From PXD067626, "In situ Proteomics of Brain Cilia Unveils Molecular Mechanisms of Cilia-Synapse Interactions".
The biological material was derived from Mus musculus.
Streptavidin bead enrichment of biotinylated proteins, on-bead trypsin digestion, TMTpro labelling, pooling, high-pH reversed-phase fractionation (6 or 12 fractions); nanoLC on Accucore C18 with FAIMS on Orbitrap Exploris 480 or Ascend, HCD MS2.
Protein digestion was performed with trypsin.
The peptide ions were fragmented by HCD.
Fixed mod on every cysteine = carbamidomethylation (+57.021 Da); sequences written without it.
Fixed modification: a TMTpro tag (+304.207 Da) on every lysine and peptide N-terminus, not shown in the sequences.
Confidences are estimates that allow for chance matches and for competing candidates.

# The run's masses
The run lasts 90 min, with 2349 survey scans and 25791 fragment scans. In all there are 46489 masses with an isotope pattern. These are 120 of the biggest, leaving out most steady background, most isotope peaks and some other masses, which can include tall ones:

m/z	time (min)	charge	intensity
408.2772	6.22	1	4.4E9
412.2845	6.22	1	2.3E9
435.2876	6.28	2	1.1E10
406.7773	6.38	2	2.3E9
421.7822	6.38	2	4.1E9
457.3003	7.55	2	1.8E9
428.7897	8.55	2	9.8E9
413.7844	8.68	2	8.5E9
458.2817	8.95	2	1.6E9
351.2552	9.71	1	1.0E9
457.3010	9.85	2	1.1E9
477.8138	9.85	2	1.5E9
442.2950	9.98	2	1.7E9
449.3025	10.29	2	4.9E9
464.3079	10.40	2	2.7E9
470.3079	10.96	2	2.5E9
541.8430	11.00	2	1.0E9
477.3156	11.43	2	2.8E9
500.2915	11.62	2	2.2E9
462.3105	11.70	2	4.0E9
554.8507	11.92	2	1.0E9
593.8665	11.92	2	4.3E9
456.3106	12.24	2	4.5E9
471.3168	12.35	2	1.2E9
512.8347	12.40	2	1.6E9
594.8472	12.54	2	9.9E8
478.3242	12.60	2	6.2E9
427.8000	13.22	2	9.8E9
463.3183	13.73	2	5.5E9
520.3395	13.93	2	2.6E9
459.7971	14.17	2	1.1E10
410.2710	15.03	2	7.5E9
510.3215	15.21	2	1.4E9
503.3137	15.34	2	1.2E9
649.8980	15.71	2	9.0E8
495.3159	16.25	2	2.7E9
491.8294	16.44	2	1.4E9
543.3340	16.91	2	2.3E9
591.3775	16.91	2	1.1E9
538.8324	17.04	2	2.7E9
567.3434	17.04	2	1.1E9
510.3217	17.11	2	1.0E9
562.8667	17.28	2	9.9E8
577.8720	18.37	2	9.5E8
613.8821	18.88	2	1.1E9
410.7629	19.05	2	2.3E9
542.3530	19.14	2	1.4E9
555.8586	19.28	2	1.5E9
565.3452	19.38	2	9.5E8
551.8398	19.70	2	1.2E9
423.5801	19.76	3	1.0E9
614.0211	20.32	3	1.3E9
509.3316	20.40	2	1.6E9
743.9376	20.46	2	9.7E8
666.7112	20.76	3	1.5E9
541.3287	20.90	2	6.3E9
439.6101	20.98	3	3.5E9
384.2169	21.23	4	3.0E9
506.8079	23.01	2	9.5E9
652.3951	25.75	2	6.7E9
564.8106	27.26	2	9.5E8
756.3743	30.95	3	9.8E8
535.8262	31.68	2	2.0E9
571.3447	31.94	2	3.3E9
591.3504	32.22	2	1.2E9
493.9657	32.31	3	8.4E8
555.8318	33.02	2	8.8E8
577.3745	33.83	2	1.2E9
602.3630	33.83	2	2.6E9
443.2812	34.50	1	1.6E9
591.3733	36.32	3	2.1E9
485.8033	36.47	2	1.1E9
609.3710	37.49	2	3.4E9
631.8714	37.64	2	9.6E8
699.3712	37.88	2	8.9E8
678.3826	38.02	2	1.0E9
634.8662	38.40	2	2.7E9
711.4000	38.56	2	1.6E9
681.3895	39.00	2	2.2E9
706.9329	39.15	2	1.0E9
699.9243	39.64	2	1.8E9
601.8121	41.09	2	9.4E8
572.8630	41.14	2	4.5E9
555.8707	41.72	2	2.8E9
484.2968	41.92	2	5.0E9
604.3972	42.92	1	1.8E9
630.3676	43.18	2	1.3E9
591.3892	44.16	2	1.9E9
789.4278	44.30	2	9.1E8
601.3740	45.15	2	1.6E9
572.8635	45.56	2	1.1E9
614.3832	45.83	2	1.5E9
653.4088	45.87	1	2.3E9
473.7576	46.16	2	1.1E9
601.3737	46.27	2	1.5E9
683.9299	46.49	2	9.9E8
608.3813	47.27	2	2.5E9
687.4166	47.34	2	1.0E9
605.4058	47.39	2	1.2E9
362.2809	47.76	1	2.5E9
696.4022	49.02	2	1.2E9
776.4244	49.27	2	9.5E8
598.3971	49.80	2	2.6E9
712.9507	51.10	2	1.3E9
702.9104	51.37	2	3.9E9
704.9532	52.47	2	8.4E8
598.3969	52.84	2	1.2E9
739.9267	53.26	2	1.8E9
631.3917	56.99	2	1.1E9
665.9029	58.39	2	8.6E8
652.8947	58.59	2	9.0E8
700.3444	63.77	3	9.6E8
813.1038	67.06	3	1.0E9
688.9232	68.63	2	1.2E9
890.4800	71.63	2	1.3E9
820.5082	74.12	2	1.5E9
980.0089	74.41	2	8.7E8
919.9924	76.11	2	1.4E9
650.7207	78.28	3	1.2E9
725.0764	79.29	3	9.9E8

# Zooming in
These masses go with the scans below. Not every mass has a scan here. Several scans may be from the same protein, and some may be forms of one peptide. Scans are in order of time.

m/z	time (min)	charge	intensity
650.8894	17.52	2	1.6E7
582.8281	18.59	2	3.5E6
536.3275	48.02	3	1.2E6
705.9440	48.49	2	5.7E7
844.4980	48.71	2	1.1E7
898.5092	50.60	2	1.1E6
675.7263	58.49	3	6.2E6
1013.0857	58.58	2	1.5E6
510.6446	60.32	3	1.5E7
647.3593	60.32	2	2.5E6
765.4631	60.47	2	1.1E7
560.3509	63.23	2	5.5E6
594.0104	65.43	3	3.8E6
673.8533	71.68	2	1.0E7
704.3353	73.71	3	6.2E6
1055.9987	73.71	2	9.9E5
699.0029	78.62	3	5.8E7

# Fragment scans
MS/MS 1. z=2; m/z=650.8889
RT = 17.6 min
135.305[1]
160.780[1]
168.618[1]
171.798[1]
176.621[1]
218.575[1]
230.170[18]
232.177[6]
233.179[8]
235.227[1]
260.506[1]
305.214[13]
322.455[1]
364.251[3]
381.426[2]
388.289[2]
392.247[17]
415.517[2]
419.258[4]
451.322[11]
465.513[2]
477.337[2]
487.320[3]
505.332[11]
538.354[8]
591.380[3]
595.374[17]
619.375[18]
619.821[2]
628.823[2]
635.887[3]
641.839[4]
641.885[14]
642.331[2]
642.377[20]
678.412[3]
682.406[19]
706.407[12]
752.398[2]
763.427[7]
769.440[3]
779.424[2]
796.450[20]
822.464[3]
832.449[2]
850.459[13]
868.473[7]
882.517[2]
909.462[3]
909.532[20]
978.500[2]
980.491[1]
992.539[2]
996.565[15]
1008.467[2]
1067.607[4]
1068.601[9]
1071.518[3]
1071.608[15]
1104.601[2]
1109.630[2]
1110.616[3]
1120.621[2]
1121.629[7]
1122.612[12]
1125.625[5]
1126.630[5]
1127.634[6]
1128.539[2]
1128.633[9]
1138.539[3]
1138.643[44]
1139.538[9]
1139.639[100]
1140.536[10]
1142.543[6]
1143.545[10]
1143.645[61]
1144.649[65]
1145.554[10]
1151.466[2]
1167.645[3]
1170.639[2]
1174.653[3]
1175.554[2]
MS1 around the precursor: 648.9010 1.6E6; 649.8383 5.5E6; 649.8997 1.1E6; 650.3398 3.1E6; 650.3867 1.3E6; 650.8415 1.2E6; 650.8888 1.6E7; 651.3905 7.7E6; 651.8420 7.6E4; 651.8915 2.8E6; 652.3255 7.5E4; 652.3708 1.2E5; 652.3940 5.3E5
Possible identities: {"SLNSGSK": "99%"}
Peaks accounted for: 305.21 (cleaved tag), 364.25 (a1), 392.25 (b1), 451.32 (y1), 477.34 (a2), 487.32 (b2-H2O), 505.33 (b2), 538.35 (y2), 591.38 (a3), 595.37 (y3), 619.38 (b3), 641.89 (precursor-H2O^2), 642.38 (precursor-NH3^2), 678.41 (a4), 682.41 (y4), 706.41 (b4), 763.43 (b5), 779.42 (y5-NH3), 796.45 (y5), 822.46 (a6), 832.45 (b6-H2O), 850.46 (b6), 909.53 (y6)

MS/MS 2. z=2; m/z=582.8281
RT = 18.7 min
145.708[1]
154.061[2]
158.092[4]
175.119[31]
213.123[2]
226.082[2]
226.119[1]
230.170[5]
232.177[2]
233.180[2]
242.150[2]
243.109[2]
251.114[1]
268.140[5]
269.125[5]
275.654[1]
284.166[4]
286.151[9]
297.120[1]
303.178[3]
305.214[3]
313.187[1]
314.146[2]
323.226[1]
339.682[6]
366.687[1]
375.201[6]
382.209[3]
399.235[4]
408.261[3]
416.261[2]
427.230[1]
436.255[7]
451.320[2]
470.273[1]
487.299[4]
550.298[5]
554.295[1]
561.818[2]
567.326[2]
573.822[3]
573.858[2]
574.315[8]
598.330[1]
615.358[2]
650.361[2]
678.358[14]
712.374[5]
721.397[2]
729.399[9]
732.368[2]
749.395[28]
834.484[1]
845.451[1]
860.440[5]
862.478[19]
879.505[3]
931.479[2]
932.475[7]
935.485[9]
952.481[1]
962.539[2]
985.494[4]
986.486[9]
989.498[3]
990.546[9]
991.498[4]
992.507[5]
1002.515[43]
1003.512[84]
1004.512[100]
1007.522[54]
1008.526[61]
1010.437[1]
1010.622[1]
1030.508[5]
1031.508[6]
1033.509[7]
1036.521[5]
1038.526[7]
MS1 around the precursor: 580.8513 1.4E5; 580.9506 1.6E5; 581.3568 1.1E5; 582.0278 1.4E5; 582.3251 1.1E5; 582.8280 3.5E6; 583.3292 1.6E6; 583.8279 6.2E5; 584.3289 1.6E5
Possible identities: {"MNQALQR": "95%"}
Peaks accounted for: 158.09 (y1-NH3), 175.12 (y1), 286.15 (y2-NH3), 303.18 (y2), 305.21 (cleaved tag), 313.19 (int QAL), 314.15 (int NQA), 399.24 (y3-NH3), 408.26 (a1), 416.26 (y3), 427.23 (int NQAL), 436.26 (b1), 470.27 (y4-NH3), 487.30 (y4), 550.30 (b2), 573.82 (precursor-H2O^2), 574.32 (precursor-NH3^2), 598.33 (y5-NH3), 615.36 (y5), 650.36 (a3), 678.36 (b3), 712.37 (y6-NH3), 721.40 (a4), 729.40 (y6), 732.37 (b4-NH3), 749.40 (b4), 834.48 (a5), 845.45 (b5-NH3), 862.48 (b5), 962.54 (a6), 990.55 (b6)

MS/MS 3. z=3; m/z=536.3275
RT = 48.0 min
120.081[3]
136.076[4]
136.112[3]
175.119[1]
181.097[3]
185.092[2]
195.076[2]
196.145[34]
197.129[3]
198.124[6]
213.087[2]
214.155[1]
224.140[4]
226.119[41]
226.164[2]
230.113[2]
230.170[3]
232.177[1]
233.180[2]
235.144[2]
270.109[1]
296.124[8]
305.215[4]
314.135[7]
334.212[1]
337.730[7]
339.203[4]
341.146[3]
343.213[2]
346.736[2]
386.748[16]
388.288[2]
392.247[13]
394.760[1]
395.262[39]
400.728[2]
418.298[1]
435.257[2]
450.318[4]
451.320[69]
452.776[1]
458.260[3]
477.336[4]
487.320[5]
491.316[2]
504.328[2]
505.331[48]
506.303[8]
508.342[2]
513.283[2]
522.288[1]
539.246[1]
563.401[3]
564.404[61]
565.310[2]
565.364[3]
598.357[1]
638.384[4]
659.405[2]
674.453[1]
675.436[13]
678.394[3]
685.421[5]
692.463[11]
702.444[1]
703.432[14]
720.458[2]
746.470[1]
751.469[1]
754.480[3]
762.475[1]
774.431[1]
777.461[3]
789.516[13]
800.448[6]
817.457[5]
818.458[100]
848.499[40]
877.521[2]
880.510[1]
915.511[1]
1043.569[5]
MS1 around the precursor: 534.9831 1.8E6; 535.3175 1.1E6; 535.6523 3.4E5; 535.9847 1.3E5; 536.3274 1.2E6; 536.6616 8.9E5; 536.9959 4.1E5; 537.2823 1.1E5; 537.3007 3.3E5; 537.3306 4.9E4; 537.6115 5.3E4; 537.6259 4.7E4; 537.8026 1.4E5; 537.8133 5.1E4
Possible identities: {"SLPTDPQLK": "99%"}
Peaks accounted for: 185.09 (int DP-CO), 198.12 (int PQ-CO), 213.09 (int DP), 226.12 (int PQ), 226.16 (y1^2), 296.12 (int PTD-H2O), 305.22 (cleaved tag), 314.14 (int PTD), 339.20 (int PQL), 341.15 (int DPQ), 346.74 (y3^2), 386.75 (y4-NH3^2), 392.25 (b1), 395.26 (y4^2), 451.32 (y1), 452.78 (y5^2), 477.34 (a2), 487.32 (b2-H2O), 505.33 (b2), 539.25 (int PTDPQ), 564.40 (y2), 674.45 (y3-H2O), 675.44 (y3-NH3), 685.42 (b4-H2O), 692.46 (y3), 703.43 (b4), 789.52 (y4), 800.45 (b5-H2O), 818.46 (b5), 915.51 (b6), 1043.57 (b7)

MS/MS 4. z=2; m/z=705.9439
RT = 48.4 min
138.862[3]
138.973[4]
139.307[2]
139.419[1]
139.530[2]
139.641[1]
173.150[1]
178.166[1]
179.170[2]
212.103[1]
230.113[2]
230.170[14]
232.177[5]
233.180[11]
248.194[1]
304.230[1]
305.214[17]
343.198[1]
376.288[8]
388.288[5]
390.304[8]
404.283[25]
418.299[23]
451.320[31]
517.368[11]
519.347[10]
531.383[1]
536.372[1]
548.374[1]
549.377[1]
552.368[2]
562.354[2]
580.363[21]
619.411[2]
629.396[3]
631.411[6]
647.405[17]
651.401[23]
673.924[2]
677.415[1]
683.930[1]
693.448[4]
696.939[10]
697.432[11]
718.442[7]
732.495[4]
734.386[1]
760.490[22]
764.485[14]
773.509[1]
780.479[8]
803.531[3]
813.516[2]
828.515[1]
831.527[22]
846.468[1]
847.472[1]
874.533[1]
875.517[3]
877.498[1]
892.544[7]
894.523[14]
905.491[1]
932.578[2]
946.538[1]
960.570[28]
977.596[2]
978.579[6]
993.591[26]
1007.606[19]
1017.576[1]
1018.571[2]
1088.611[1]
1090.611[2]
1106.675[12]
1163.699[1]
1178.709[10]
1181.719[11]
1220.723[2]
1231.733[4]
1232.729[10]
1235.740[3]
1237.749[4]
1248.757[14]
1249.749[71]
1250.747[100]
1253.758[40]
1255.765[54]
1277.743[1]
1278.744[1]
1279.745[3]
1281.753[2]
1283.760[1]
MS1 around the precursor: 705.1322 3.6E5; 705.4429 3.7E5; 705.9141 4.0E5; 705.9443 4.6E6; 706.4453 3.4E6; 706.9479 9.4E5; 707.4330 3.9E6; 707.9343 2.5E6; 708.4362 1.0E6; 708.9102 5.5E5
Possible identities: {"LTQLAEK": "98%"}
Peaks accounted for: 305.21 (cleaved tag), 343.20 (int TQL), 390.30 (a1), 418.30 (b1), 451.32 (y1), 519.35 (b2), 562.35 (y2-H2O), 580.36 (y2), 619.41 (a3), 629.40 (b3-H2O), 647.41 (b3), 651.40 (y3), 696.94 (precursor-H2O^2), 697.43 (precursor-NH3^2), 732.50 (a4), 760.49 (b4), 764.49 (y4), 803.53 (a5), 813.52 (b5-H2O), 831.53 (b5), 874.53 (y5-H2O), 875.52 (y5-NH3), 892.54 (y5), 932.58 (a6), 960.57 (b6), 993.59 (y6)

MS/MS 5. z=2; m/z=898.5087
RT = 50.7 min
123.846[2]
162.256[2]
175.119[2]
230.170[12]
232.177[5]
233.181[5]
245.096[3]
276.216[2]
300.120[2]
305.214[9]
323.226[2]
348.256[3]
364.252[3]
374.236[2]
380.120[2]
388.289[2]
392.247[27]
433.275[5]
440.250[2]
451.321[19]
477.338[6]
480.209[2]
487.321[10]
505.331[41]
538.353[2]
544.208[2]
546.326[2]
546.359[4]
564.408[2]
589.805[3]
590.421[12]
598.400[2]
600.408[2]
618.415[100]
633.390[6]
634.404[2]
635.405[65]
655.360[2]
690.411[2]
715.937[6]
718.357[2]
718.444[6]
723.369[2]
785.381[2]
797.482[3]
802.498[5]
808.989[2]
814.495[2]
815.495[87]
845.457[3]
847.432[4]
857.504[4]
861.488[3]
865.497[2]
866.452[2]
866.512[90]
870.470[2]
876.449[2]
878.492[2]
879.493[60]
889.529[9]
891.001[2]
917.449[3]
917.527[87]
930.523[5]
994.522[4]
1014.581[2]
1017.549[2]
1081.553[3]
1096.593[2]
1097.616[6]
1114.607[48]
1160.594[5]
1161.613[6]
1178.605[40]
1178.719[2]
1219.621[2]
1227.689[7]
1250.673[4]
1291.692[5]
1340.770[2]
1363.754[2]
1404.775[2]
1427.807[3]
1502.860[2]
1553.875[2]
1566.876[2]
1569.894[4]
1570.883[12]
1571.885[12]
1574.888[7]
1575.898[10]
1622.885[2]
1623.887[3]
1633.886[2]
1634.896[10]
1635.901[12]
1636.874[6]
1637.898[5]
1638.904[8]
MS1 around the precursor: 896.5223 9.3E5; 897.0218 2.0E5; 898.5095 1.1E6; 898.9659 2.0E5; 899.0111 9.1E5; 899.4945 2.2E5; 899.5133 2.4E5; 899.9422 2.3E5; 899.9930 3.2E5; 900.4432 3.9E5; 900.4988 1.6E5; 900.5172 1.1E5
Possible identities: {"SLLPSDPM[+15.9949]PSK": "99%"}
Peaks accounted for: 245.10 (int PM[+15.9949]), 300.12 (int PSD), 305.21 (cleaved tag), 364.25 (a1), 392.25 (b1), 440.25 (y5^2), 451.32 (y1), 477.34 (a2), 487.32 (b2-H2O), 505.33 (b2), 538.35 (y2), 544.21 (int PSDPM[+15.9949]), 589.81 (y8^2), 590.42 (a3), 600.41 (b3-H2O), 618.42 (b3), 635.41 (y3), 718.44 (y4-CH4SO), 802.50 (b5), 815.50 (y5-CH4SO), 861.49 (y5-H2O), 866.51 (precursor-CH4SO^2), 879.49 (y5), 889.53 (a6), 917.53 (b6), 930.52 (y6-CH4SO), 994.52 (y6), 1014.58 (b7), 1017.55 (y7-CH4SO), 1081.55 (y7), 1097.62 (b8-CH4SO), 1114.61 (y8-CH4SO), 1160.59 (y8-H2O), 1161.61 (b8), 1178.61 (y8), 1227.69 (y9-CH4SO), 1291.69 (y9), 1340.77 (y10-CH4SO), 1404.78 (y10)

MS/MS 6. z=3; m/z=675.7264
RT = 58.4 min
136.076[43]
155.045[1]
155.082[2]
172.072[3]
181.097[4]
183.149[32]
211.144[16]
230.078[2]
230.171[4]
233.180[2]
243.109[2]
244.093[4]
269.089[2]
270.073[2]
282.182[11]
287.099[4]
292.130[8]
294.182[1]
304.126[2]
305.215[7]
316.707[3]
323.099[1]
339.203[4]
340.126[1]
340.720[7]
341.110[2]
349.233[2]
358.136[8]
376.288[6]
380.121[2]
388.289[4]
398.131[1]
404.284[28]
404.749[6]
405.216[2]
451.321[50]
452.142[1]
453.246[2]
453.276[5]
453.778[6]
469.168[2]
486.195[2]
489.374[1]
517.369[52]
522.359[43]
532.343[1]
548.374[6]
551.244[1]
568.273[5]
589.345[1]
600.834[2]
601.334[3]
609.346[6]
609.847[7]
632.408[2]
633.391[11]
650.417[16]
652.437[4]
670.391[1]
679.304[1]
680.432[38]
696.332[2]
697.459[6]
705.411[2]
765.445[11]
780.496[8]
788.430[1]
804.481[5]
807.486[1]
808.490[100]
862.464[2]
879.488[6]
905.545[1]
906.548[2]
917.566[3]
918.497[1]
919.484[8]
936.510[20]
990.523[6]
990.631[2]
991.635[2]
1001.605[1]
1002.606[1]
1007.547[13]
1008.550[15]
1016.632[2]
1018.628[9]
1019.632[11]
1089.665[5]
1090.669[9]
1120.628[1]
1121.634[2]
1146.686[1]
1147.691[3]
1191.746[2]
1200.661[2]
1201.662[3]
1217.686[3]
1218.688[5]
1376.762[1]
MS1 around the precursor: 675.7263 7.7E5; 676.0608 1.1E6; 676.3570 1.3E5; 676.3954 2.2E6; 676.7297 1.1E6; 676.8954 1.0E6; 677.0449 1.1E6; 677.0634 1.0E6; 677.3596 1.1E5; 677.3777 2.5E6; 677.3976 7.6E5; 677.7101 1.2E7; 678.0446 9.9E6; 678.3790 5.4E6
Possible identities: {"VLYQPLAGNDQAK": "99%"}
Peaks accounted for: 136.08 (immonium Y), 172.07 (int GN), 183.15 (int PL-CO), 211.14 (int PL), 230.08 (int ND), 243.11 (int AGN), 244.09 (int DQ), 282.18 (int PLA), 287.10 (int GND), 292.13 (int YQ), 305.22 (cleaved tag), 339.20 (int QPL), 358.14 (int NDQ), 376.29 (a1), 404.28 (b1), 405.22 (int LYQ), 451.32 (y1), 453.25 (int PLAGN), 489.37 (a2), 517.37 (b2), 522.36 (y2), 568.27 (int PLAGND), 600.83 (y9-NH3^2), 601.33 (y9-NH3^2 isotope), 609.35 (y9^2), 609.85 (y9^2 isotope), 632.41 (y3-H2O), 633.39 (y3-NH3), 650.42 (y3), 652.44 (a3), 680.43 (b3), 765.45 (y4), 780.50 (a4), 808.49 (b4), 862.46 (y5-NH3), 879.49 (y5), 905.55 (b5), 918.50 (y6-H2O), 919.48 (y6-NH3), 936.51 (y6), 990.52 (y7-NH3), 990.63 (a6), 1001.61 (b6-NH3), 1007.55 (y7), 1008.55 (y7 isotope), 1018.63 (b6), 1019.63 (b6 isotope), 1089.67 (b7), 1120.63 (y8), 1121.63 (y8 isotope), 1146.69 (b8), 1200.66 (y9-NH3), 1217.69 (y9)

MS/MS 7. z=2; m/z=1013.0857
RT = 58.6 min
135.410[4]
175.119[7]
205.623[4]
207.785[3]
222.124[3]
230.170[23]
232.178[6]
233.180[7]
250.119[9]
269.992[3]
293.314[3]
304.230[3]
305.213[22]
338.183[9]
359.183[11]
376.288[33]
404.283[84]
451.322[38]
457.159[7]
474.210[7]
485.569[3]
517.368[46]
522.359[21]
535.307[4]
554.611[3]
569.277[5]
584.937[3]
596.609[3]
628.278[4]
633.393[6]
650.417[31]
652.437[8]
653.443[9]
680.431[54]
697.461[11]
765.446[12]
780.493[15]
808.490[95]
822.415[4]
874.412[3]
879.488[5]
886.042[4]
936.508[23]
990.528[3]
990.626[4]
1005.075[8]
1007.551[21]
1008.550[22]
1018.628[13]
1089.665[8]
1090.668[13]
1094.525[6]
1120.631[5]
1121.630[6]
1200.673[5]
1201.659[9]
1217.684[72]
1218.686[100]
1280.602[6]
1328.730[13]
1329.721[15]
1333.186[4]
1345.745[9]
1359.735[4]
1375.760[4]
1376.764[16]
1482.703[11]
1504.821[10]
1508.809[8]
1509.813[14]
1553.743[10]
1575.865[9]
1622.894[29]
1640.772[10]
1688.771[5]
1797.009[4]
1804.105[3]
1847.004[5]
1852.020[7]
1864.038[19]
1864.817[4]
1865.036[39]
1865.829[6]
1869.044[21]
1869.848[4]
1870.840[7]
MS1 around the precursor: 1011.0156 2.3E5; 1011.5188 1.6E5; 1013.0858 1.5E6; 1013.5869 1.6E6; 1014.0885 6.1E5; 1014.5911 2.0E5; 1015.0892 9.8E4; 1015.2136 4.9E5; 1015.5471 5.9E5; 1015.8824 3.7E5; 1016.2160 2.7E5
Same neutral mass as scan 6, in a different charge state and at about the same time. Recurring here: scan 6's y2, y3, y4, y5, y6, y7, y8 and y9.
Possible identities: {"VLYQPLAGNDQAK": "99%"}
Peaks accounted for: 305.21 (cleaved tag), 376.29 (a1), 404.28 (b1), 451.32 (y1), 517.37 (b2), 522.36 (y2), 633.39 (y3-NH3), 650.42 (y3), 652.44 (a3), 680.43 (b3), 765.45 (y4), 780.49 (a4), 808.49 (b4), 879.49 (y5), 936.51 (y6), 990.53 (y7-NH3), 1007.55 (y7), 1008.55 (y7 isotope), 1018.63 (b6), 1089.67 (b7), 1120.63 (y8), 1121.63 (y8 isotope), 1217.68 (y9), 1218.69 (y9 isotope), 1345.75 (y10), 1375.76 (b10), 1508.81 (y11), 1509.81 (y11 isotope)

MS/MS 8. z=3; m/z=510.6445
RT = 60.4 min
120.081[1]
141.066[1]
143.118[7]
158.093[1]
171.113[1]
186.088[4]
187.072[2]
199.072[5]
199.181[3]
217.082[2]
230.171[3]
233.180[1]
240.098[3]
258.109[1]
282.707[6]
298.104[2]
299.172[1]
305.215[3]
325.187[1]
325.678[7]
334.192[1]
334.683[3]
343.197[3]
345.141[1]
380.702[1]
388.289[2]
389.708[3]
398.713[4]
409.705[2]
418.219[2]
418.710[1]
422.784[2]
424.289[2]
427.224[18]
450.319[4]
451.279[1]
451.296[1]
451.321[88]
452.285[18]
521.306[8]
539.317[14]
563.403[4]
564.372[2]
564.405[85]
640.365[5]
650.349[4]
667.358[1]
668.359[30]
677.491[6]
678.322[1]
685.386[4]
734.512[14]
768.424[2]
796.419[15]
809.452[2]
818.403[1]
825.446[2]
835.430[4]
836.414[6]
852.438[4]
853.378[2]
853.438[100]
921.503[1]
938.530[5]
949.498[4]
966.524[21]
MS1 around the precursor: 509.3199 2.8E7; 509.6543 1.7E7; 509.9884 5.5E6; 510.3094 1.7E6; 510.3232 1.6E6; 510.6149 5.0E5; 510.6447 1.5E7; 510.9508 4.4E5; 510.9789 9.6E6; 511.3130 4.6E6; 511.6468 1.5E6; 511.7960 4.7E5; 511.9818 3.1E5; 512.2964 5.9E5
Possible identities: {"FSEQGLLK": "99%"}
Peaks accounted for: 120.08 (immonium F), 143.12 (int GL-CO), 158.09 (int QG-CO), 171.11 (int GL), 186.09 (int QG), 199.07 (int SE-H2O), 217.08 (int SE), 240.10 (int EQ-H2O), 258.11 (int EQ), 282.71 (y2^2), 299.17 (int QGL), 305.22 (cleaved tag), 345.14 (int SEQ), 424.29 (a1), 451.32 (y1), 452.29 (b1), 521.31 (b2-H2O), 539.32 (b2), 564.41 (y2), 640.37 (a3), 650.35 (b3-H2O), 668.36 (b3), 677.49 (y3), 734.51 (y4), 768.42 (a4), 796.42 (b4), 825.45 (a5), 835.43 (b5-H2O), 836.41 (b5-NH3), 853.44 (b5), 938.53 (a6), 949.50 (b6-NH3), 966.52 (b6)

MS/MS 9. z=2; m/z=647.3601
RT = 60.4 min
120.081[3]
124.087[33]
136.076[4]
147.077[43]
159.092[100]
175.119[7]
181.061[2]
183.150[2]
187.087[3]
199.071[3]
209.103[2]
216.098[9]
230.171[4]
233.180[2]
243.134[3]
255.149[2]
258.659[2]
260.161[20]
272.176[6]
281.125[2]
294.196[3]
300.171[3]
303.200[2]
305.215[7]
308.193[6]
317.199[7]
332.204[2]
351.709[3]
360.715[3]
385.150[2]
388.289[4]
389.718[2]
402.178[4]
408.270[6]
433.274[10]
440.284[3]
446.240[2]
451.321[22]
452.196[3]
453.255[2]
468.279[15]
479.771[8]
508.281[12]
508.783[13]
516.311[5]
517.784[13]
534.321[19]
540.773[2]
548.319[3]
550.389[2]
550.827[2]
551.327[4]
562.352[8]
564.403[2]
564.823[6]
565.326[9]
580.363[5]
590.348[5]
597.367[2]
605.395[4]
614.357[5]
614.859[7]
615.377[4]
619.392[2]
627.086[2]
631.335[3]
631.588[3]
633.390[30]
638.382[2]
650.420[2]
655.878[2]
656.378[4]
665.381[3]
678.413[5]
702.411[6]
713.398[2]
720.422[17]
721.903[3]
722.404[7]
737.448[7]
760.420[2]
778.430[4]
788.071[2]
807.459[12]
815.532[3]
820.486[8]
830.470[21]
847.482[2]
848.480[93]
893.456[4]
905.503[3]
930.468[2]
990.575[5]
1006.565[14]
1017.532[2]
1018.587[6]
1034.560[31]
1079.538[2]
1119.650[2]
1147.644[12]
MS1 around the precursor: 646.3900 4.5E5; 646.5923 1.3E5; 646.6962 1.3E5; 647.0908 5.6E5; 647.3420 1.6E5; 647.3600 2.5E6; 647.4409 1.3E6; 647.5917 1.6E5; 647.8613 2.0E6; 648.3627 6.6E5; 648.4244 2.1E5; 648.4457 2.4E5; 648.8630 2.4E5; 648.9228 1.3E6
Possible identities: {"QTVSQWLQ": "99%"}
Peaks accounted for: 147.08 (y1), 159.09 (immonium W), 216.10 (int SQ), 243.13 (y2-NH3), 260.16 (y2), 272.18 (int WL-CO), 300.17 (int WL), 305.22 (cleaved tag), 402.18 (int SQW), 433.27 (b1), 446.24 (y3), 516.31 (b2-H2O), 534.32 (b2), 605.40 (a3), 615.38 (b3-H2O), 633.39 (b3), 702.41 (b4-H2O), 720.42 (b4), 820.49 (a5), 830.47 (b5-H2O), 848.48 (b5), 1006.57 (a6), 1017.53 (b6-NH3), 1034.56 (b6), 1119.65 (a7), 1147.64 (b7)

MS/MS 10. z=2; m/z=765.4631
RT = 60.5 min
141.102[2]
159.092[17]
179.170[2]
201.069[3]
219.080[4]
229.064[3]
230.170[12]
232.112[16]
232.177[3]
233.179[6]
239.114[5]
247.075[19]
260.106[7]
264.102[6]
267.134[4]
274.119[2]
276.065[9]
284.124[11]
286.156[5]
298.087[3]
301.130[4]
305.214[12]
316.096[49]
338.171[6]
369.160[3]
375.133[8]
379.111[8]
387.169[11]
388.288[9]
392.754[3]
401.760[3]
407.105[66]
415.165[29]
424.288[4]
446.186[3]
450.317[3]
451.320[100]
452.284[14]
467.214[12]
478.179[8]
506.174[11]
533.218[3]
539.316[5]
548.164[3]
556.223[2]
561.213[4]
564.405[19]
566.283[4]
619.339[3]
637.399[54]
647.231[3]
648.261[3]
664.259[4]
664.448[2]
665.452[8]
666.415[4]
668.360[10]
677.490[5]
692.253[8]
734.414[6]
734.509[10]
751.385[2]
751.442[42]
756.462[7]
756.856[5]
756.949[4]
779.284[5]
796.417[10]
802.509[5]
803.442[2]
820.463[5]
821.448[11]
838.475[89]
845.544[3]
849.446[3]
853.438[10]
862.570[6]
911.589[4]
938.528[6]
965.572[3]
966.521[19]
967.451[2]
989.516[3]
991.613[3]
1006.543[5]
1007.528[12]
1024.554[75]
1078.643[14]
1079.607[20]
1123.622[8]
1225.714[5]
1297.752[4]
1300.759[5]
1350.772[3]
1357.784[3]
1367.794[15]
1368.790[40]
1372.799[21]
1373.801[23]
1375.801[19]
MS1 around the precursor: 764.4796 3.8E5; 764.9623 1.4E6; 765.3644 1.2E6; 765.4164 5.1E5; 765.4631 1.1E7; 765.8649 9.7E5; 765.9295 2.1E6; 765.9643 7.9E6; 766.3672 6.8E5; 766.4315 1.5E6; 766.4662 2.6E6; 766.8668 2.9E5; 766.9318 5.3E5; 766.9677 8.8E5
The same neutral mass as scan 8, in a different charge state and at about the same time. Shared peaks include that scan's b3, b4, b5, b6, y1, y2, y3 and y4.
Possible identities: {"FSEQGLLK": "99%"}
Peaks accounted for: 305.21 (cleaved tag), 424.29 (a1), 451.32 (y1), 452.28 (b1), 539.32 (b2), 564.41 (y2), 668.36 (b3), 677.49 (y3), 734.51 (y4), 756.46 (precursor-H2O^2), 756.95 (precursor-NH3^2), 796.42 (b4), 845.54 (y5-NH3), 853.44 (b5), 862.57 (y5), 938.53 (a6), 966.52 (b6), 991.61 (y6), 1078.64 (y7), 1079.61 (b7)

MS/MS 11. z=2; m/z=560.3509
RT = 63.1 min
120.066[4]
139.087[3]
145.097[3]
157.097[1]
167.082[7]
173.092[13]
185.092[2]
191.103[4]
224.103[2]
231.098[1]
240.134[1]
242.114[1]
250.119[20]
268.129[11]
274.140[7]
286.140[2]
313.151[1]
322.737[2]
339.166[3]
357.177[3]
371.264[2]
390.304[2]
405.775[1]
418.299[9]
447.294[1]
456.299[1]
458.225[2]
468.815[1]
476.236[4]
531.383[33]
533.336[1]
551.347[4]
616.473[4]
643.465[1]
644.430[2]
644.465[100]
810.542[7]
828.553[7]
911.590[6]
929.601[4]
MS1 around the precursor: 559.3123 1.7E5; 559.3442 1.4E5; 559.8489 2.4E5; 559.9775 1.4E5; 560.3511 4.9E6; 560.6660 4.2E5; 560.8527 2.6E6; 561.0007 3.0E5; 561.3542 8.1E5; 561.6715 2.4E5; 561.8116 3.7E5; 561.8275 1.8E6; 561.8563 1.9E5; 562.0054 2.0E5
Possible identities: {"LLLPSTAT": "99%"}
Peaks accounted for: 120.07 (y1), 157.10 (int PS-CO), 167.08 (int PS-H2O), 173.09 (y2-H2O), 185.09 (int PS), 191.10 (y2), 268.13 (int PST-H2O), 274.14 (y3-H2O), 286.14 (int PST), 357.18 (int PSTA), 390.30 (a1), 418.30 (b1), 458.23 (y5-H2O), 476.24 (y5), 531.38 (b2), 551.35 (precursor-H2O^2), 616.47 (a3), 644.47 (b3), 810.54 (b5-H2O), 828.55 (b5), 911.59 (b6-H2O), 929.60 (b6)

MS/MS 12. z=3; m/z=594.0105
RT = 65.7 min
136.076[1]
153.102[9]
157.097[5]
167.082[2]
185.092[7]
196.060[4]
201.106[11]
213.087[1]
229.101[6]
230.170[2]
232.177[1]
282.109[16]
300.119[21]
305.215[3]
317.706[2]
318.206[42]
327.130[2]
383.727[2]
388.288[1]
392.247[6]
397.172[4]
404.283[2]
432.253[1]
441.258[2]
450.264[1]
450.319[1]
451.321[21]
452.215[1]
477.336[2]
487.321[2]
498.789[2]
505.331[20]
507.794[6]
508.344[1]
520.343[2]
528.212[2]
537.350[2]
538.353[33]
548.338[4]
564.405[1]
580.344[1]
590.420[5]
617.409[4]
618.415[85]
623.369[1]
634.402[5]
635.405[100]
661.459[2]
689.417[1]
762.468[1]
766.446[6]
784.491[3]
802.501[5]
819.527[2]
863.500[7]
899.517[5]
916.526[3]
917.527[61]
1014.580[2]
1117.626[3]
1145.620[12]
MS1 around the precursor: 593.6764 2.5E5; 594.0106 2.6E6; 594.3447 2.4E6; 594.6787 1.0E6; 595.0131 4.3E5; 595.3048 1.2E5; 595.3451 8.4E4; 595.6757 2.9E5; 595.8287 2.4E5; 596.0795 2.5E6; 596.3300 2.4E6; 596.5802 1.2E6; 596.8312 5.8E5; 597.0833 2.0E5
Compared with scan 5, this peptide measures about 15.99 Da lighter. Recurring here: scan 5's b2, b3, b5, b6, b7, y1, y2 and y3. Moved by the same mass, divided by the ion's charge: that scan's b8 to 1145.62, y5 to 863.50, y5^2 to 432.25.
Possible identities: {"SLLPSDPMPSK": "99%"}
Peaks accounted for: 157.10 (int PS-CO), 167.08 (int PS-H2O), 185.09 (int PS), 201.11 (int PM-CO), 213.09 (int DP), 229.10 (int PM), 282.11 (int PSD-H2O), 300.12 (int PSD), 305.22 (cleaved tag), 318.21 (y3^2), 383.73 (y4^2), 392.25 (b1), 397.17 (int PSDP), 432.25 (y5^2), 451.32 (y1), 477.34 (a2), 487.32 (b2-H2O), 505.33 (b2), 520.34 (y2-H2O), 528.21 (int PSDPM), 538.35 (y2), 590.42 (a3), 618.42 (b3), 635.41 (y3), 766.45 (y4), 784.49 (b5-H2O), 802.50 (b5), 863.50 (y5), 899.52 (b6-H2O), 917.53 (b6), 1014.58 (b7), 1117.63 (a8), 1145.62 (b8)

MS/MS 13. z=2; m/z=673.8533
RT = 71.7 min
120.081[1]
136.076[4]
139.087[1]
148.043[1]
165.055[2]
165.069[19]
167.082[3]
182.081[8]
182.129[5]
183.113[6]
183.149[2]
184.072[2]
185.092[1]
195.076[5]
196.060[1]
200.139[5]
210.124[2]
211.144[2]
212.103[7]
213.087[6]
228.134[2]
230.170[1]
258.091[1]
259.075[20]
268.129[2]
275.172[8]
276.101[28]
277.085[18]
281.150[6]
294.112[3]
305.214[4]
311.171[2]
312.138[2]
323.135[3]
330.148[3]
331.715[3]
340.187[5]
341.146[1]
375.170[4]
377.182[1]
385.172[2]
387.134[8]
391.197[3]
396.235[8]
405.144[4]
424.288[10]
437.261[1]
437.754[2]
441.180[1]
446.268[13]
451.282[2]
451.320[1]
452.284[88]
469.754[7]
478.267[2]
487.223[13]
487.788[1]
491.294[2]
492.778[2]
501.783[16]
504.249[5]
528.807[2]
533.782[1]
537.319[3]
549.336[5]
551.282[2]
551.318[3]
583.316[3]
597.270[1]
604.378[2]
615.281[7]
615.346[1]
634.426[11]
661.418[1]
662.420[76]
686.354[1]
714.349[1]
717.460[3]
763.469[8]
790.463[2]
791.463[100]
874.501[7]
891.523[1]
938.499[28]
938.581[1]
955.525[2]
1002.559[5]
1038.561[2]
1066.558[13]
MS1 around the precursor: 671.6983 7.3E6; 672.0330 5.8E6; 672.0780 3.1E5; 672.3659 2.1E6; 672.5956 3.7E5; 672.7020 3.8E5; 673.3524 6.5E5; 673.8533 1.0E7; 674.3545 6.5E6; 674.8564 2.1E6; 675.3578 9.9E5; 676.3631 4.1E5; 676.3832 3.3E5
Possible identities: {"FPLEM[+15.9949]QVY": "99%"}
Peaks accounted for: 120.08 (immonium F), 136.08 (immonium Y), 182.08 (y1), 183.15 (int PL-CO), 200.14 (int QV-CO), 211.14 (int PL), 228.13 (int QV), 259.08 (int EM[+15.9949]-H2O), 276.10 (int M[+15.9949]Q), 277.09 (int EM[+15.9949]), 281.15 (y2), 305.21 (cleaved tag), 340.19 (int PLE), 375.17 (int M[+15.9949]QV), 387.13 (int EM[+15.9949]Q-H2O), 391.20 (y3-H2O), 405.14 (int EM[+15.9949]Q), 424.29 (a1), 452.28 (b1), 487.22 (int PLEM[+15.9949]), 549.34 (b2), 615.28 (int PLEM[+15.9949]Q), 634.43 (a3), 662.42 (b3), 714.35 (int PLEM[+15.9949]QV), 763.47 (a4), 791.46 (b4), 874.50 (b5-CH4SO), 938.50 (b5), 1002.56 (b6-CH4SO), 1038.56 (a6), 1066.56 (b6)

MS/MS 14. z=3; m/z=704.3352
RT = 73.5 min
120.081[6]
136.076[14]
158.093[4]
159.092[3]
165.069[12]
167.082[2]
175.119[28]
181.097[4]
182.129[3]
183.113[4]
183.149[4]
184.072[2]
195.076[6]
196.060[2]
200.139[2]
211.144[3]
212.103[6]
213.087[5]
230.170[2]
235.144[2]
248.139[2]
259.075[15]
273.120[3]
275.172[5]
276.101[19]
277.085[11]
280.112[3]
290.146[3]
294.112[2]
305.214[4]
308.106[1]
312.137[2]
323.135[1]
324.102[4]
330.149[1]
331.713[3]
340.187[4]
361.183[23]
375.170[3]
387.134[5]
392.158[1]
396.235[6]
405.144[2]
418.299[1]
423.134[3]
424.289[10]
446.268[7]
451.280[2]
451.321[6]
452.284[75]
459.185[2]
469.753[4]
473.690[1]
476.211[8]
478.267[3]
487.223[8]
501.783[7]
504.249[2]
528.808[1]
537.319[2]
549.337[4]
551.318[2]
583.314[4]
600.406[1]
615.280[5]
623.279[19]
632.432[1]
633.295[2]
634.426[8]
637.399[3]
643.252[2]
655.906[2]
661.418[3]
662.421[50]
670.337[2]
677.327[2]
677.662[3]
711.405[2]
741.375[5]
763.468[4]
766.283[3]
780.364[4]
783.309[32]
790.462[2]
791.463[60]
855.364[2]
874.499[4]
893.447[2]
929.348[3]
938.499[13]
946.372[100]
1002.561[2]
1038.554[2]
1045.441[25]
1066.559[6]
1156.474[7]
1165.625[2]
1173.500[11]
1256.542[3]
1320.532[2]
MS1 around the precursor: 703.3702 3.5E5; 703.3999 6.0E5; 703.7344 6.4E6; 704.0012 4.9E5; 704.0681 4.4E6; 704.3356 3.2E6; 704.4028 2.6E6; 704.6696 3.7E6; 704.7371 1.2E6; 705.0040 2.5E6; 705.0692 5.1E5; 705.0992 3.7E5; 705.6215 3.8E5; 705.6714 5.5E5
Against scan 13, this peptide measures about 764.29 Da heavier. The peaks in common include scan 13's b1, b2, b3, b4, b5 and b6. Moved by the same mass: that scan's y1 to 946.37 (y7 here), y2 to 1045.44 (y8 here).
Possible identities: {"FPLEM[+15.9949]QVYCFDADR": "99%"}
Peaks accounted for: 120.08 (immonium F), 136.08 (immonium Y), 158.09 (y1-NH3), 175.12 (y1), 181.10 (y3^2), 183.15 (int PL-CO), 211.14 (int PL), 259.08 (int EM[+15.9949]-H2O), 273.12 (y2-NH3), 276.10 (int M[+15.9949]Q), 277.09 (int EM[+15.9949]), 280.11 (int CF-CO), 290.15 (y2), 305.21 (cleaved tag), 308.11 (int CF), 324.10 (int YC), 340.19 (int PLE), 361.18 (y3), 375.17 (int M[+15.9949]QV), 387.13 (int EM[+15.9949]Q-H2O), 392.16 (y6^2), 405.14 (int EM[+15.9949]Q), 423.13 (int CFD), 424.29 (a1), 452.28 (b1), 459.19 (y4-NH3), 473.69 (y7^2), 476.21 (y4), 487.22 (int PLEM[+15.9949]), 549.34 (b2), 615.28 (int PLEM[+15.9949]Q), 623.28 (y5), 634.43 (a3), 662.42 (b3), 763.47 (a4), 766.28 (y6-NH3), 783.31 (y6), 791.46 (b4), 874.50 (b5-CH4SO), 929.35 (y7-NH3), 938.50 (b5), 946.37 (y7), 1002.56 (b6-CH4SO), 1045.44 (y8), 1066.56 (b6), 1156.47 (y9-NH3), 1165.63 (b7), 1173.50 (y9), 1256.54 (y10-CH4SO), 1320.53 (y10)

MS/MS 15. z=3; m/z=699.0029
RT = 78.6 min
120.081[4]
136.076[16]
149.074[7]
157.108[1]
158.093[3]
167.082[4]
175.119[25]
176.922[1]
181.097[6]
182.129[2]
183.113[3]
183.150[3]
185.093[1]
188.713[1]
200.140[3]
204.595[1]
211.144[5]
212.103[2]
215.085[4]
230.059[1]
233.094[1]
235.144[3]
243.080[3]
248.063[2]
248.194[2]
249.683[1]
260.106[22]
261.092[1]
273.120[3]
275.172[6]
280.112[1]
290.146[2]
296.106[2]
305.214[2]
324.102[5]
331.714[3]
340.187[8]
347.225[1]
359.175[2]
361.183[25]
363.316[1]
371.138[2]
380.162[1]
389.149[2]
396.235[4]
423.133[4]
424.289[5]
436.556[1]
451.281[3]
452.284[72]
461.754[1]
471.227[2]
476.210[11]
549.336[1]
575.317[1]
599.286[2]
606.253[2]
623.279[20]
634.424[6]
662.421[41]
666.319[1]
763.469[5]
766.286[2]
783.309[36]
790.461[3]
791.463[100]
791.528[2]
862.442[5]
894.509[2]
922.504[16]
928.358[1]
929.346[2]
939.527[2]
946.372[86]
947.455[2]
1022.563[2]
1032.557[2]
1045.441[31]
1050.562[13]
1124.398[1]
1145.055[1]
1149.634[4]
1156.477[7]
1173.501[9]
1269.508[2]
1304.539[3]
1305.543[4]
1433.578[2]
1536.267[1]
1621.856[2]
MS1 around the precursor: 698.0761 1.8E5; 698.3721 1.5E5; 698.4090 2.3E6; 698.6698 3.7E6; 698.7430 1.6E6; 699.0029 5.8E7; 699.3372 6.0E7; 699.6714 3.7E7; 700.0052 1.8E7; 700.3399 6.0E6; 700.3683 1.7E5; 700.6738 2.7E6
Compared with scan 14, this peptide measures about 16.00 Da lighter. Recurring here: scan 14's y3, y3^2, y4, y5, y6, y7, y8 and y9. Shifted by that mass: scan 14's b5 to 922.50, b6 to 1050.56, b7 to 1149.63, y10 to 1304.54.
Possible identities: {"FPLEMQVYCFDADR": "99%"}
Peaks accounted for: 120.08 (immonium F), 136.08 (immonium Y), 157.11 (y1-H2O), 158.09 (y1-NH3), 175.12 (y1), 181.10 (y3^2), 183.15 (int PL-CO), 211.14 (int PL), 233.09 (int EM-CO), 243.08 (int EM-H2O), 260.11 (int MQ), 261.09 (int EM), 273.12 (y2-NH3), 290.15 (y2), 296.11 (int YC-CO), 305.21 (cleaved tag), 324.10 (int YC), 340.19 (int PLE), 359.18 (int MQV), 361.18 (y3), 371.14 (int EMQ-H2O), 389.15 (int EMQ), 423.13 (int CFD), 424.29 (a1), 452.28 (b1), 471.23 (int PLEM), 476.21 (y4), 549.34 (b2), 599.29 (int PLEMQ), 606.25 (y5-NH3), 623.28 (y5), 634.42 (a3), 662.42 (b3), 763.47 (a4), 766.29 (y6-NH3), 783.31 (y6), 791.46 (b4), 894.51 (a5), 922.50 (b5), 928.36 (y7-H2O), 929.35 (y7-NH3), 946.37 (y7), 1022.56 (a6), 1032.56 (b6-H2O), 1045.44 (y8), 1050.56 (b6), 1149.63 (b7), 1156.48 (y9-NH3), 1173.50 (y9), 1304.54 (y10), 1305.54 (y10 isotope), 1433.58 (y11)

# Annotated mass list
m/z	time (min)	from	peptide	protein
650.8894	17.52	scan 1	SLNSGSK	Ptprz1
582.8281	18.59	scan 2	MNQALQR	Rabl6
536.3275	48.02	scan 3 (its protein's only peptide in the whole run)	SLPTDPQLK	Gramd4 (rests on one peptide)
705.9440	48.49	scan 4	LTQLAEK	Ptprz1
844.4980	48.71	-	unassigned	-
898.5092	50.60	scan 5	SLLPSDPM[+15.9949]PSK	Rabl6
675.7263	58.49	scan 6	VLYQPLAGNDQAK	Ptprz1
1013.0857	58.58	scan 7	VLYQPLAGNDQAK	Ptprz1
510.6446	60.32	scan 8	FSEQGLLK	Ptprz1
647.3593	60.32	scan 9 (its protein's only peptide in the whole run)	QTVSQWLQ	Vps28 (rests on one peptide)
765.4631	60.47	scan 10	FSEQGLLK	Ptprz1
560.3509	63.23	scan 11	LLLPSTAT	Ptprz1
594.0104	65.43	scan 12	SLLPSDPMPSK	Rabl6
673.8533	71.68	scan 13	FPLEM[+15.9949]QVY	Ptprz1
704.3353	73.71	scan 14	FPLEM[+15.9949]QVYCFDADR	Ptprz1
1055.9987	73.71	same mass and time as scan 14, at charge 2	FPLEM[+15.9949]QVYCFDADR	Ptprz1
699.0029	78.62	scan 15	FPLEMQVYCFDADR	Ptprz1

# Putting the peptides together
- Scans 1, 4, 6, 7, 8, 10, 11, 13, 14 and 15: 7 peptides of Receptor-type tyrosine-protein phosphatase zeta (Ptprz1, B9EKR1). These scans cover residues 149-162, 348-360, 537-543, 1276-1283, 1400-1407 and 1766-1772 of its 2312 residues.
- Scans 2, 5 and 12: 2 peptides of Rab-like protein 6 (Rabl6, Q5U3K5). These scans cover residues 28-34 and 467-477 of its 725 residues.